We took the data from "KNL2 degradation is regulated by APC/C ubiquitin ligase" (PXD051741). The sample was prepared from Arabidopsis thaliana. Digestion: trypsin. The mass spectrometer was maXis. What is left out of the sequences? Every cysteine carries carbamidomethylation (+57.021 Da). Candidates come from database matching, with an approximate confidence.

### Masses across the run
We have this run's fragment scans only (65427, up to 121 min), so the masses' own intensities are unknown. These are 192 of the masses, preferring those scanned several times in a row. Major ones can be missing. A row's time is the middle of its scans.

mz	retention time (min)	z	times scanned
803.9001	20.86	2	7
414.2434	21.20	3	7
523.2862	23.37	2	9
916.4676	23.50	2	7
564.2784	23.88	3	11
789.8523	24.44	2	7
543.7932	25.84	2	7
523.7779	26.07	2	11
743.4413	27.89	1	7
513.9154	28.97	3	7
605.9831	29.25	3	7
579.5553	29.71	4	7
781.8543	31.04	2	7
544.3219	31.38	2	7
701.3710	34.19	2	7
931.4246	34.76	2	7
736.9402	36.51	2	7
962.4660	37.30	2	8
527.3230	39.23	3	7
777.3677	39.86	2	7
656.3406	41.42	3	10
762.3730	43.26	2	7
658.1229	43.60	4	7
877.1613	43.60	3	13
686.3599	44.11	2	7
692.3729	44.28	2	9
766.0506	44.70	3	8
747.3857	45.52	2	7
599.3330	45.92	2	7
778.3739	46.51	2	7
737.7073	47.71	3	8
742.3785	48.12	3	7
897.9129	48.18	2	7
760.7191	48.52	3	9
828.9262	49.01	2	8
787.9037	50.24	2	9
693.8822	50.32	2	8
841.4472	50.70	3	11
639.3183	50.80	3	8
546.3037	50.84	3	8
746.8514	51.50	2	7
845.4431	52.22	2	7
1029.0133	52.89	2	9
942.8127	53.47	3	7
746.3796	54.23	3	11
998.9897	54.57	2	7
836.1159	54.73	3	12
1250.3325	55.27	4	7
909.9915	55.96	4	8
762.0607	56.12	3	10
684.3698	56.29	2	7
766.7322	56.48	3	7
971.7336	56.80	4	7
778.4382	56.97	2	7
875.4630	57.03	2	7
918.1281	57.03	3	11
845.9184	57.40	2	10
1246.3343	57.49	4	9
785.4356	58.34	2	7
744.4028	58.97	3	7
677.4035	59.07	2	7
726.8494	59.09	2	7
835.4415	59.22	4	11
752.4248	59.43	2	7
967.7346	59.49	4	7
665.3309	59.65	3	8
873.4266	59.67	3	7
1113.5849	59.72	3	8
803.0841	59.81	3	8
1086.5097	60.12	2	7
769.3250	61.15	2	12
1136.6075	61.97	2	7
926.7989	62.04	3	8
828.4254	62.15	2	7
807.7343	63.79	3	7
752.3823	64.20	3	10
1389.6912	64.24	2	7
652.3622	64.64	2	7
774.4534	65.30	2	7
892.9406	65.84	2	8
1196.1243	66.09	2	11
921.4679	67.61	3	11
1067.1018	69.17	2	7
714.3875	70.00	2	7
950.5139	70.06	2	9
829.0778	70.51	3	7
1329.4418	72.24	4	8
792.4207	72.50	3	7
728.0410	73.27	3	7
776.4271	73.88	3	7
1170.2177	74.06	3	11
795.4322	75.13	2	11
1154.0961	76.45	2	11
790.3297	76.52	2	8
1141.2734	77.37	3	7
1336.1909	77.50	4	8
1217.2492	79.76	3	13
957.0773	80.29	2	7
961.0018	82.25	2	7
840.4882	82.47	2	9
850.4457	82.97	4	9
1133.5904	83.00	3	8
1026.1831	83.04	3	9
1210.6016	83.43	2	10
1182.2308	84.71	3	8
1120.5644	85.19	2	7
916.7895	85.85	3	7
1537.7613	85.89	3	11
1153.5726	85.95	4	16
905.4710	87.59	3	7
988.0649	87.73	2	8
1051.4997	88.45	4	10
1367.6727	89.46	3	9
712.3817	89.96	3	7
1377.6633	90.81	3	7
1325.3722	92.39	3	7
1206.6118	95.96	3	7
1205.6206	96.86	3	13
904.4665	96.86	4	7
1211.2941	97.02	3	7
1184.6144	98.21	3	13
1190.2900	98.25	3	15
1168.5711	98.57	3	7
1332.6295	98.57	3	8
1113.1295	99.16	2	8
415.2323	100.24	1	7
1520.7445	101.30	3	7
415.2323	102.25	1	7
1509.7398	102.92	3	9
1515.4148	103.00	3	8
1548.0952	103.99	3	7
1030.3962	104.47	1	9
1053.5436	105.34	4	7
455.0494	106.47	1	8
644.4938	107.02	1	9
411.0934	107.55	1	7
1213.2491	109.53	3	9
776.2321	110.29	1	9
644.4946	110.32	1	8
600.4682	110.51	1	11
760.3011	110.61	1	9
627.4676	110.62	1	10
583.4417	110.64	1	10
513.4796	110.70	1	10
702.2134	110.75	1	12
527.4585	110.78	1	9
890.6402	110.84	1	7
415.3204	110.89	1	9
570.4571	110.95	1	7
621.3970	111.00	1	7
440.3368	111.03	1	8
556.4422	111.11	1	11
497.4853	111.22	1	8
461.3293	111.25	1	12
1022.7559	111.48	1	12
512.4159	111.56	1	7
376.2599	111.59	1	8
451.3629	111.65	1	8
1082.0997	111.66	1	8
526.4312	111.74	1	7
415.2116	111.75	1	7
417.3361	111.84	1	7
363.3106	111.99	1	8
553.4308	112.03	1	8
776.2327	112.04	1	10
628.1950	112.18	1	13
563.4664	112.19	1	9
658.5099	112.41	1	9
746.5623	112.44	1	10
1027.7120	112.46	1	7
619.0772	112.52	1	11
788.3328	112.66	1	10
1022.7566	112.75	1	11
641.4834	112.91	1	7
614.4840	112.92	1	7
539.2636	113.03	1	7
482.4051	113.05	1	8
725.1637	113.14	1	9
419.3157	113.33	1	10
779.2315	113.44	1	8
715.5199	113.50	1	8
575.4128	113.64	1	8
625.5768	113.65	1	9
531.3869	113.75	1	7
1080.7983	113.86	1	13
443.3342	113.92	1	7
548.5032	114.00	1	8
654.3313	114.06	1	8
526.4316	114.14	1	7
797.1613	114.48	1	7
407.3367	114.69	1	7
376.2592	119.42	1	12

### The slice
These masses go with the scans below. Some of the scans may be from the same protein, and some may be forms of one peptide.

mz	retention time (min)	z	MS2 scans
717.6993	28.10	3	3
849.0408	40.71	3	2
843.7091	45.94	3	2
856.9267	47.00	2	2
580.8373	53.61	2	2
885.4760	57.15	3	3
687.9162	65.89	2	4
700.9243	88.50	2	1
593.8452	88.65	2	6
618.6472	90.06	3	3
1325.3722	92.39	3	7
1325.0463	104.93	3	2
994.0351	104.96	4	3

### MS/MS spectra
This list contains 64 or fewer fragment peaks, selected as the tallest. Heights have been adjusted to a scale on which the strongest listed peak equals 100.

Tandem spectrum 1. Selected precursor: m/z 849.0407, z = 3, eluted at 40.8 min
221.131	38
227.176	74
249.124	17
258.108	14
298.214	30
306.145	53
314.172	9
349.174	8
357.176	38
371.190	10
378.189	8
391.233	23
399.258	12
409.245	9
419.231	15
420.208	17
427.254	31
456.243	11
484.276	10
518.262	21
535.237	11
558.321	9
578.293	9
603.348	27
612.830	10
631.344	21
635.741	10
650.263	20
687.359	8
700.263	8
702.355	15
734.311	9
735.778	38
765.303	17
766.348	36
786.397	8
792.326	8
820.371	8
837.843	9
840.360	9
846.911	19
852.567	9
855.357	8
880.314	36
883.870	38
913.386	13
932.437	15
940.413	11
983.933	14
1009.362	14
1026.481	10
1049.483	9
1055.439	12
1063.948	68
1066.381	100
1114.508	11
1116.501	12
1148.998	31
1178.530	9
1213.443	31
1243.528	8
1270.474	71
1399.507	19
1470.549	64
Fragment ions: 221.131 (a2); 249.124 (b2); 306.145 (b3); 391.233 (a4); 419.231 (b4); 558.321 (y4); 734.311 (y12(2+)); 855.357 (y14(2+)); 883.870 (y15(2+)); 932.437 (b9-H2O); 940.413 (y16(2+)); 983.933 (y17(2+)); 1055.439 (y18-NH3(2+)); 1063.948 (y18(2+)); 1148.998 (y20(2+))
Top candidate: TFGICSLGNQSNSEESEM[Oxidation]HFVR
How sure: highly likely
Probable co-eluting peptide: LIAEGFGEDDDDADSK/2 at m/z 848.86, with 227.176 (b2); 298.214 (b3); 349.174 (y3); 420.208 (y4); 427.254 (b4); 484.276 (b5); 535.237 (y5); 631.344 (b6); 650.263 (y6); 880.314 (y8); 1009.362 (y9); 1066.381 (y10); 1213.443 (y11); 1270.474 (y12); 1399.507 (y13); 1470.549 (y14)

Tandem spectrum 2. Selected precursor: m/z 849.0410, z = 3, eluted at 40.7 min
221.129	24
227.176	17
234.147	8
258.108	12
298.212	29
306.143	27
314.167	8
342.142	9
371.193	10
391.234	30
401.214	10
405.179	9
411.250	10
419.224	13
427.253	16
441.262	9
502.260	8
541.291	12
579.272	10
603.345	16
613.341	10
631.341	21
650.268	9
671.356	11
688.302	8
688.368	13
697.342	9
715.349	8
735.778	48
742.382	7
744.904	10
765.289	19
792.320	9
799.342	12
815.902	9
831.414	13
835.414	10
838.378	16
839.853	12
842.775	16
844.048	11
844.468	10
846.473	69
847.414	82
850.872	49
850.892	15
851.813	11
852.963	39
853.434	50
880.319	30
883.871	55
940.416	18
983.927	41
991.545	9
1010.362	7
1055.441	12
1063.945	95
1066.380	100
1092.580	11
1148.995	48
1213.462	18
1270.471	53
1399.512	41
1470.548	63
Same precursor as scan 1 and at about the same time. Recurring here: scan 1's b3, b4, y15(2+), y16(2+), y17(2+), y18(2+) and y20(2+).
Fragment ions: 221.129 (a2); 306.143 (b3); 391.234 (a4); 401.214 (b4-H2O); 419.224 (b4); 541.291 (y4-NH3); 883.871 (y15(2+)); 940.416 (y16(2+)); 983.927 (y17(2+)); 1055.441 (y18-NH3(2+)); 1063.945 (y18(2+)); 1148.995 (y20(2+))
Top candidate: TFGICSLGNQSNSEESEM[Oxidation]HFVR
How sure: highly likely
Probable co-eluting peptide: LIAEGFGEDDDDADSK/2 at m/z 848.86, with 227.176 (b2); 298.212 (b3); 427.253 (b4); 631.341 (b6); 688.368 (b7); 765.289 (y7); 880.319 (y8); 1066.380 (y10); 1270.471 (y12); 1399.512 (y13); 1470.548 (y14)

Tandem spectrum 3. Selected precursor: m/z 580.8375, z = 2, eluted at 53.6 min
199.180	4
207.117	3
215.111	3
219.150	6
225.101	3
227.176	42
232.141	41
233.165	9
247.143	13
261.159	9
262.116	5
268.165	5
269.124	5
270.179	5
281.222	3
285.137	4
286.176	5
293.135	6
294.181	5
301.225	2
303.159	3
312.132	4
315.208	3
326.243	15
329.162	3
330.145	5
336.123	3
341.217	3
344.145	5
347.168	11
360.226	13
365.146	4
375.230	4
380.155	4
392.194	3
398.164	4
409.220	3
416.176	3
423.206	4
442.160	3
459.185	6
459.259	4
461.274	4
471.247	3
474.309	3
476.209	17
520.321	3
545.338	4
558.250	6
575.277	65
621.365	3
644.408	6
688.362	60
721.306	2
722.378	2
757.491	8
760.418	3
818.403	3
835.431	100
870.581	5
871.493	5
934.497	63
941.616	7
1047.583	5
Fragment ions: 199.180 (a2); 215.111 (y2-NH3); 219.150 (int(VF-CO)); 227.176 (b2); 232.141 (y2); 233.165 (int(FI-CO)); 247.143 (int(VF)); 261.159 (int(FI)); 326.243 (b3); 344.145 (int(VED)); 347.168 (y3); 360.226 (int(LVF)); 459.185 (y4-NH3); 476.209 (y4); 558.250 (y5-NH3); 575.277 (y5); 688.362 (y6); 818.403 (y7-NH3); 835.431 (y7); 934.497 (y8); 1047.583 (y9)
Top candidate: ILVFIVEDGR
How sure: almost certain

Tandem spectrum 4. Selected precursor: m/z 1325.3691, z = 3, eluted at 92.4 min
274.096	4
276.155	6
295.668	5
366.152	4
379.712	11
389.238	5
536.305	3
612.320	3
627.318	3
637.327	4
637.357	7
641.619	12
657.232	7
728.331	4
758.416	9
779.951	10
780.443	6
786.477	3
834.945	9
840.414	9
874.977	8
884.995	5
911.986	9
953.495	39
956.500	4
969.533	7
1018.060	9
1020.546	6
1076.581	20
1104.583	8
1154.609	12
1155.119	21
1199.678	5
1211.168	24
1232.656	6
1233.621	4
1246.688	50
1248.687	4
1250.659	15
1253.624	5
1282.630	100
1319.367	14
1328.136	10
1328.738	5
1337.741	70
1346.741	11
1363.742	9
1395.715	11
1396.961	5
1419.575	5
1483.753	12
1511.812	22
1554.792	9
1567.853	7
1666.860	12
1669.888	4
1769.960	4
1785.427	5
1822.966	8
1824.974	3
Fragment ions: 276.155 (y2); 389.238 (y3); 536.305 (y4); 637.327 (b6-H2O); 637.357 (y5); 840.414 (b8); 911.986 (y16(2+)); 953.495 (b9); 1018.060 (y18(2+)); 1232.656 (y23(2+)); 1233.621 (b12-NH3); 1250.659 (b12); 1282.630 (y10); 1319.367 (p-H2O(3+)); 1346.741 (b13-NH3); 1363.742 (b13); 1395.715 (y11); 1567.853 (b15); 1666.860 (y14); 1822.966 (y16); 1824.974 (y34(2+))
Top candidate: LPDSEIGQIPTVIFGTVN[Deamidated]GVIGVIASLPQEQYTFLEK
How sure: highly likely

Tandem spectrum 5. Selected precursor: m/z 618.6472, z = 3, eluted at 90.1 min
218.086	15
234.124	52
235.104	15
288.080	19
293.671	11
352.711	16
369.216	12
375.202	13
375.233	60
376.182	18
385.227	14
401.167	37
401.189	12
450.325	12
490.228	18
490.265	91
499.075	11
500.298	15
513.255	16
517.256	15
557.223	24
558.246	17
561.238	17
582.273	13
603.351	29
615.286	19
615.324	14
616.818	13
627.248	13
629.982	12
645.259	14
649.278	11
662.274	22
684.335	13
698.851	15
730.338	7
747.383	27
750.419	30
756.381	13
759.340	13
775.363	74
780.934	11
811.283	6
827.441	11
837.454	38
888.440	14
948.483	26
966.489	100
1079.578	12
Fragment ions: 234.124 (a2); 288.080 (int(DGD)); 375.202 (b3); 375.233 (y3); 401.167 (int(LDGD)); 490.228 (b4); 490.265 (y4); 603.351 (y5); 645.259 (b6-NH3); 662.274 (b6); 750.419 (y6); 775.363 (b7); 837.454 (y7); 888.440 (b8); 948.483 (y8-H2O); 966.489 (y8); 1079.578 (y9)
Top candidate: NFLDGDLIESFLDLSR
How sure: almost certain

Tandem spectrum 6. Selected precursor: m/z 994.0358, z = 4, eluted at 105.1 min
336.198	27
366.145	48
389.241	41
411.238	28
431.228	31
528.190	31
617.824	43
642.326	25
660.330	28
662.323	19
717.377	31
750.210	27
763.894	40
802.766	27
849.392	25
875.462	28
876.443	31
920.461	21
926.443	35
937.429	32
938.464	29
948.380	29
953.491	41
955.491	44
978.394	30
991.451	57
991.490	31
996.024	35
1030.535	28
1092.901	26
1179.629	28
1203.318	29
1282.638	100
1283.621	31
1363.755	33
Relative to scan 4, this peptide measures about 0.97 Da lighter. Recurring here: scan 4's b9, b13, y3 and y10.
Fragment ions: 389.241 (y3); 953.491 (b9); 1282.638 (y10); 1363.755 (b13)
Top candidate: LPDSEIGQIPTVIFGTVNGVIGVIASLPQEQYTFLEK
How sure: about even

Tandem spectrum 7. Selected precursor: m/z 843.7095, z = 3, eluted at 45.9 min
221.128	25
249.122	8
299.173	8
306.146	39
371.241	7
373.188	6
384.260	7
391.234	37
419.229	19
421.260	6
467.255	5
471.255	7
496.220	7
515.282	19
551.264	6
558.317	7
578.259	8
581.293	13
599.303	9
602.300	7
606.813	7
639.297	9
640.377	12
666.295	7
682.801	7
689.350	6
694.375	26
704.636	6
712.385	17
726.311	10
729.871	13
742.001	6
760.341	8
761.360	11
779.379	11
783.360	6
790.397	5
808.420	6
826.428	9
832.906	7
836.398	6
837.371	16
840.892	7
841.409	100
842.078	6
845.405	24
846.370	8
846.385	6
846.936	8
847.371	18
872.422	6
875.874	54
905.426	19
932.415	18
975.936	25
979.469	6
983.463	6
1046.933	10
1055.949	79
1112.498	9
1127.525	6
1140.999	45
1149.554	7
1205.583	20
Compared with scan 1, the neutral mass is about 15.99 Da lighter. Recurring here: scan 1's b2, b3, b4 and y4. Moved by the same mass, divided by the ion's charge: that scan's y12(2+) to 726.311, y14(2+) to 847.371, y15(2+) to 875.874, y16(2+) to 932.415, y17(2+) to 975.936.
Fragment ions: 221.128 (a2); 249.122 (b2); 306.146 (b3); 391.234 (a4); 419.229 (b4); 421.260 (y3); 558.317 (y4); 666.295 (b6); 682.801 (y11(2+)); 689.350 (y5); 726.311 (y12(2+)); 742.001 (y19(3+)); 761.360 (b7-H2O); 779.379 (b7); 836.398 (b8); 847.371 (y14(2+)); 875.874 (y15(2+)); 905.426 (y7); 932.415 (y16(2+)); 975.936 (y17(2+)); 1046.933 (y18-H2O(2+)); 1055.949 (y18(2+)); 1112.498 (y19(2+)); 1140.999 (y20(2+))
Top candidate: TFGICSLGNQSNSEESEMHFVR
How sure: almost certain

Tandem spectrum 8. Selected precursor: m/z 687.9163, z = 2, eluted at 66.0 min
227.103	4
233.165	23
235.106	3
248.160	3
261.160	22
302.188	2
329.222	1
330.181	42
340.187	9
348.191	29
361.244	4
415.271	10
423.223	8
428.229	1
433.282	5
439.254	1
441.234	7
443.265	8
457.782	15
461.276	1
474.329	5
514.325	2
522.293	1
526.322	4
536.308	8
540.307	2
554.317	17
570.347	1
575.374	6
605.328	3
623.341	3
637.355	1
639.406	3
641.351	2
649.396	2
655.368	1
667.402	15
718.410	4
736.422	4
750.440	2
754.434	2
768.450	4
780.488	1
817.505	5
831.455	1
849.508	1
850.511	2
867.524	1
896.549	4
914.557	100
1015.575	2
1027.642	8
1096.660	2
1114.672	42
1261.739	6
Fragment ions: 227.103 (int(PE)); 233.165 (a2); 235.106 (int(FS)); 248.160 (y2); 261.160 (b2); 330.181 (b3-H2O); 340.187 (int(LPE)); 348.191 (b3); 361.244 (y3); 433.282 (a4); 441.234 (int(PELT)); 443.265 (b4-H2O); 457.782 (y8(2+)); 461.276 (b4); 474.329 (y4); 514.325 (y9(2+)); 554.317 (int(PELTL)); 575.374 (y5); 667.402 (int(PELTLI)); 817.505 (y7); 896.549 (y8-H2O); 914.557 (y8); 1027.642 (y9); 1096.660 (y10-H2O); 1114.672 (y10); 1261.739 (y11)
Top candidate: IFSLPELTLITK
How sure: almost certain

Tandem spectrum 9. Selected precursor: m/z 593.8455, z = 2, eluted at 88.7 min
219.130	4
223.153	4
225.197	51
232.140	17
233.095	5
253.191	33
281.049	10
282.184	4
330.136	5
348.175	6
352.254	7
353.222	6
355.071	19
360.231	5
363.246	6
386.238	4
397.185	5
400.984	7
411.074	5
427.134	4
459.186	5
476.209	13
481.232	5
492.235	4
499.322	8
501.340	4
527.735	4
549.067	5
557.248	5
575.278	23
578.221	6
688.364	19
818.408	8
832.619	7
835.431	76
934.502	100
Against scan 3, the neutral mass is about 26.02 Da heavier. Recurring here: scan 3's y2, y4, y5, y6, y7 and y8. Shifted by that mass: that scan's b2 to 253.191, b3 to 352.254.
Fragment ions: 225.197 (a2); 232.140 (y2); 253.191 (b2); 330.136 (y3-NH3); 352.254 (b3); 459.186 (y4-NH3); 476.209 (y4); 499.322 (b4); 575.278 (y5); 688.364 (y6); 818.408 (y7-NH3); 835.431 (y7); 934.502 (y8)
Top candidate: [Delta:H(2)C(2)]-ILVFIVEDGR
How sure: more likely than not

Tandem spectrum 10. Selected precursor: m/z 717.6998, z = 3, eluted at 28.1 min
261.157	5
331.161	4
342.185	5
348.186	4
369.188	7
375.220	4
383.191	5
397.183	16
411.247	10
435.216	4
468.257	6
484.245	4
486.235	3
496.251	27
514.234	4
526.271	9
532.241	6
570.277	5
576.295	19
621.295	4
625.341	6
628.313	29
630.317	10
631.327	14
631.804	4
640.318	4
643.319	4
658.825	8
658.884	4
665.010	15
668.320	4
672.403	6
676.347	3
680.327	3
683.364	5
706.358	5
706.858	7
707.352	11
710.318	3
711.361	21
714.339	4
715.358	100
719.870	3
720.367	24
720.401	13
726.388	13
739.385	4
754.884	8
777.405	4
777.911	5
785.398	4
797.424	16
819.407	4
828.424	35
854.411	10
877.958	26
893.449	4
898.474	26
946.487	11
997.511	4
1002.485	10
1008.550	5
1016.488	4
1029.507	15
Fragment ions: 261.157 (y2); 331.161 (y3-NH3); 348.186 (y3); 369.188 (a4); 397.183 (b4); 435.216 (y4); 468.257 (a5); 496.251 (b5); 631.327 (y11-H2O(2+)); 643.319 (b6); 665.010 (y18(3+)); 711.361 (y6); 754.884 (y14(2+)); 777.405 (b15(2+)); 777.911 (b15(2+) isotope); 785.398 (b8); 819.407 (y15-H2O(2+)); 828.424 (y15(2+)); 854.411 (b9-H2O); 877.958 (y16(2+)); 893.449 (b17-H2O(2+)); 946.487 (y17(2+)); 1008.550 (y9)
Top candidate: SATHVFAASDRPTVIYSSNK
How sure: almost certain

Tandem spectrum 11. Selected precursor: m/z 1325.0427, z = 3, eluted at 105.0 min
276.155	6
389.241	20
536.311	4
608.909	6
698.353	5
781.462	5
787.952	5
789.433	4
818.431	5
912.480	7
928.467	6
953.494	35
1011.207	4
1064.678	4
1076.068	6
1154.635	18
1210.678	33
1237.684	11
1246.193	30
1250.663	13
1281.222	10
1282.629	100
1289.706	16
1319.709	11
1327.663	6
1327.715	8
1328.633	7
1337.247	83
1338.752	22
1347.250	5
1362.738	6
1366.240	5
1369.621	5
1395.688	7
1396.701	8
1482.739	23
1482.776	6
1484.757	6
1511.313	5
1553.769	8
Against scan 4, the neutral mass is about 0.98 Da lighter. Shared peaks include that scan's b9, b12, y2, y3, y4, y10 and y11.
Fragment ions: 276.155 (y2); 389.241 (y3); 536.311 (y4); 698.353 (y11(2+)); 928.467 (y7); 953.494 (b9); 1250.663 (b12); 1282.629 (y10); 1395.688 (y11); 1396.701 (y11 isotope); 1482.739 (y12); 1553.769 (y13)
Top candidate: LPDSEIGQIPTVIFGTVNGVIGVIASLPQEQYTFLEK
How sure: highly likely

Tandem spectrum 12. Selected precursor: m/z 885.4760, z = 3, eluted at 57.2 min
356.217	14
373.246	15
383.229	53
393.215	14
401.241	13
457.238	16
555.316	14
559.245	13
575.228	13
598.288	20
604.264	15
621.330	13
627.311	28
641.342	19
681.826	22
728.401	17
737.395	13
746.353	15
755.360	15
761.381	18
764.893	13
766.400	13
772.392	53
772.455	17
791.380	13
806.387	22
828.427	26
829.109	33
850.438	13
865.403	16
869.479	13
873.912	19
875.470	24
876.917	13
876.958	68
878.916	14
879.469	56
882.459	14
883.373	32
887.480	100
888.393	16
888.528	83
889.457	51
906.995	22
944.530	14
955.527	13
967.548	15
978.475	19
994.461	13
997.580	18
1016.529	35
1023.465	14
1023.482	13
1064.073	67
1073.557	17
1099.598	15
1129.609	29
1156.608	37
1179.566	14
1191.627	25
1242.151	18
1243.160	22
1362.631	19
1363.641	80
Fragment ions: 457.238 (b5); 598.288 (b7-NH3); 766.400 (b17-NH3(2+)); 850.438 (y17(2+)); 879.469 (p-H2O(3+)); 906.995 (y18(2+)); 955.527 (b10); 1064.073 (y21(2+)); 1099.598 (y22(2+)); 1156.608 (y23(2+))
Top candidate: VATANASQVLLATGGGHLVYLEIGDGK
How sure: about even

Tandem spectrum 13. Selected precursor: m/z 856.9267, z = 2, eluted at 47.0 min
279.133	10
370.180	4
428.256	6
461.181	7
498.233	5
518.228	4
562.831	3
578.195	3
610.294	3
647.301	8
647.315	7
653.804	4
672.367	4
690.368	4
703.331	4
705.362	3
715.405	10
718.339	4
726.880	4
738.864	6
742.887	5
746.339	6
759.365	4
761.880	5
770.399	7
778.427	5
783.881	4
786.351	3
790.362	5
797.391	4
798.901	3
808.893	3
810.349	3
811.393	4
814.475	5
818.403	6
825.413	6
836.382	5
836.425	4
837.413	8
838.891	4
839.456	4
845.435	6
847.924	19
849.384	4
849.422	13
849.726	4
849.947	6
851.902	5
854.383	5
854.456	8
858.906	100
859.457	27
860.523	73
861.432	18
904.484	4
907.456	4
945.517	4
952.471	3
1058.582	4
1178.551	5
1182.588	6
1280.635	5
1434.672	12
Fragment ions: no assignments
Top candidate: no peptide assigned

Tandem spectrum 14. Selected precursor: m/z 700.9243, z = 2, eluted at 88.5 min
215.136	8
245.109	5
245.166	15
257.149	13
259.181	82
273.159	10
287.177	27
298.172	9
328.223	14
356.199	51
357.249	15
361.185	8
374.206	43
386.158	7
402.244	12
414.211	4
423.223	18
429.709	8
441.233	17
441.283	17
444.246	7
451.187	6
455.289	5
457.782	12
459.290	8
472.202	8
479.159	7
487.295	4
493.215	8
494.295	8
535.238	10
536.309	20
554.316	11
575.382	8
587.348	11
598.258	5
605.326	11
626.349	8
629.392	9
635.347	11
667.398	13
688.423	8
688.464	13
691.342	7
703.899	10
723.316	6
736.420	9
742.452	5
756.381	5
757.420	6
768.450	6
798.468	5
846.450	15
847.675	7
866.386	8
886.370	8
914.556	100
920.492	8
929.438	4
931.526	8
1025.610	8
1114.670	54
Fragment ions: 259.181 (a2); 287.177 (b2); 328.223 (int(LTL)); 356.199 (b3-H2O); 374.206 (b3); 441.233 (int(PELT)); 457.782 (y8(2+)); 487.295 (b4); 554.316 (int(PELTL)); 575.382 (y5); 688.464 (y6); 914.556 (y8); 1114.670 (y10)
Top candidate: [Delta:H(2)C(2)]-IFSLPELTLITK
How sure: less likely

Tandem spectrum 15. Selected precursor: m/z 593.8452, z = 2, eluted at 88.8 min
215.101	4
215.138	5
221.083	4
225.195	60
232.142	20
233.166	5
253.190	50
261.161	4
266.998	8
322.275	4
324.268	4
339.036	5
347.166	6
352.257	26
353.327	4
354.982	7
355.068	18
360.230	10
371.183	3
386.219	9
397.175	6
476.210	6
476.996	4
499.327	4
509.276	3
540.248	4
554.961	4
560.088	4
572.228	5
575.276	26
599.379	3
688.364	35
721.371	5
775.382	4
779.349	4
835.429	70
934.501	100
Against scan 3, this peptide measures about 26.02 Da heavier. The peaks in common include that scan's y2, y3, y4, y5, y6, y7 and y8. Moved by the same mass: that scan's b2 to 253.190, b3 to 352.257.
Fragment ions: 225.195 (a2); 232.142 (y2); 233.166 (int(FI-CO)); 253.190 (b2); 261.161 (int(FI)); 324.268 (a3); 347.166 (y3); 352.257 (b3); 360.230 (int(LVF)); 476.210 (y4); 499.327 (b4); 575.276 (y5); 688.364 (y6); 835.429 (y7); 934.501 (y8)
Top candidate: [Delta:H(2)C(2)]-ILVFIVEDGR
How sure: more likely than not

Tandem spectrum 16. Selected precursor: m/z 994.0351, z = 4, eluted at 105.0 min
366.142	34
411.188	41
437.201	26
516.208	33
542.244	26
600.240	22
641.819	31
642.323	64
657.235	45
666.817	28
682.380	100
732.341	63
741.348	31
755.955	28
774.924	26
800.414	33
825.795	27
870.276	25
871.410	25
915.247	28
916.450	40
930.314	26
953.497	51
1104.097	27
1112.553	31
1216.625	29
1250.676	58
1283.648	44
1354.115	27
Fragment ions: 542.244 (b5); 641.819 (y10(2+)); 800.414 (y6); 953.497 (b9); 1250.676 (b12)
Top candidate: LPDSEIGQIPTVIFGTVNGVIGVIASLPQEQYTFLEK
How sure: about even

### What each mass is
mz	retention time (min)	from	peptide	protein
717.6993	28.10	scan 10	SATHVFAASDRPTVIYSSNK	DDB1A
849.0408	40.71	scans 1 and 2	TFGICSLGNQSNSEESEM[Oxidation]HFVR	DDB1A
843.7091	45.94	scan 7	TFGICSLGNQSNSEESEMHFVR	DDB1A
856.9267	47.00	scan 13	unlabelled	-
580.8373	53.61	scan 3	ILVFIVEDGR	DDB1A
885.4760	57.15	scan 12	VATANASQVLLATGGGHLVYLEIGDGK (uncertain)	DDB1A, if the peptide is right
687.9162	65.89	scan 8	IFSLPELTLITK	DDB1A
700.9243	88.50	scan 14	[Delta:H(2)C(2)]-IFSLPELTLITK (only a guess)	DDB1A, if the peptide is right
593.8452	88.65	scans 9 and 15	[Delta:H(2)C(2)]-ILVFIVEDGR (uncertain)	DDB1A, if the peptide is right
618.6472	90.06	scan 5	NFLDGDLIESFLDLSR	DDB1A
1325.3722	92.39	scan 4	LPDSEIGQIPTVIFGTVN[Deamidated]GVIGVIASLPQEQYTFLEK	DDB1A
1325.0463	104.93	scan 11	LPDSEIGQIPTVIFGTVNGVIGVIASLPQEQYTFLEK	DDB1A
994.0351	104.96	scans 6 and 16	LPDSEIGQIPTVIFGTVNGVIGVIASLPQEQYTFLEK (uncertain)	DDB1A, if the peptide is right

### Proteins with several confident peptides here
- Scans 1, 2, 3, 4, 5, 7, 8, 10 and 11: 6 peptides of DNA damage-binding protein 1a (DDB1A, Q9M0V3). These scans cover residues 562-573, 639-658, 726-747, 803-812, 975-1011 and 1045-1060 of its 1088 residues. Scans 6, 9, 12, 14, 15 and 16 may belong here too.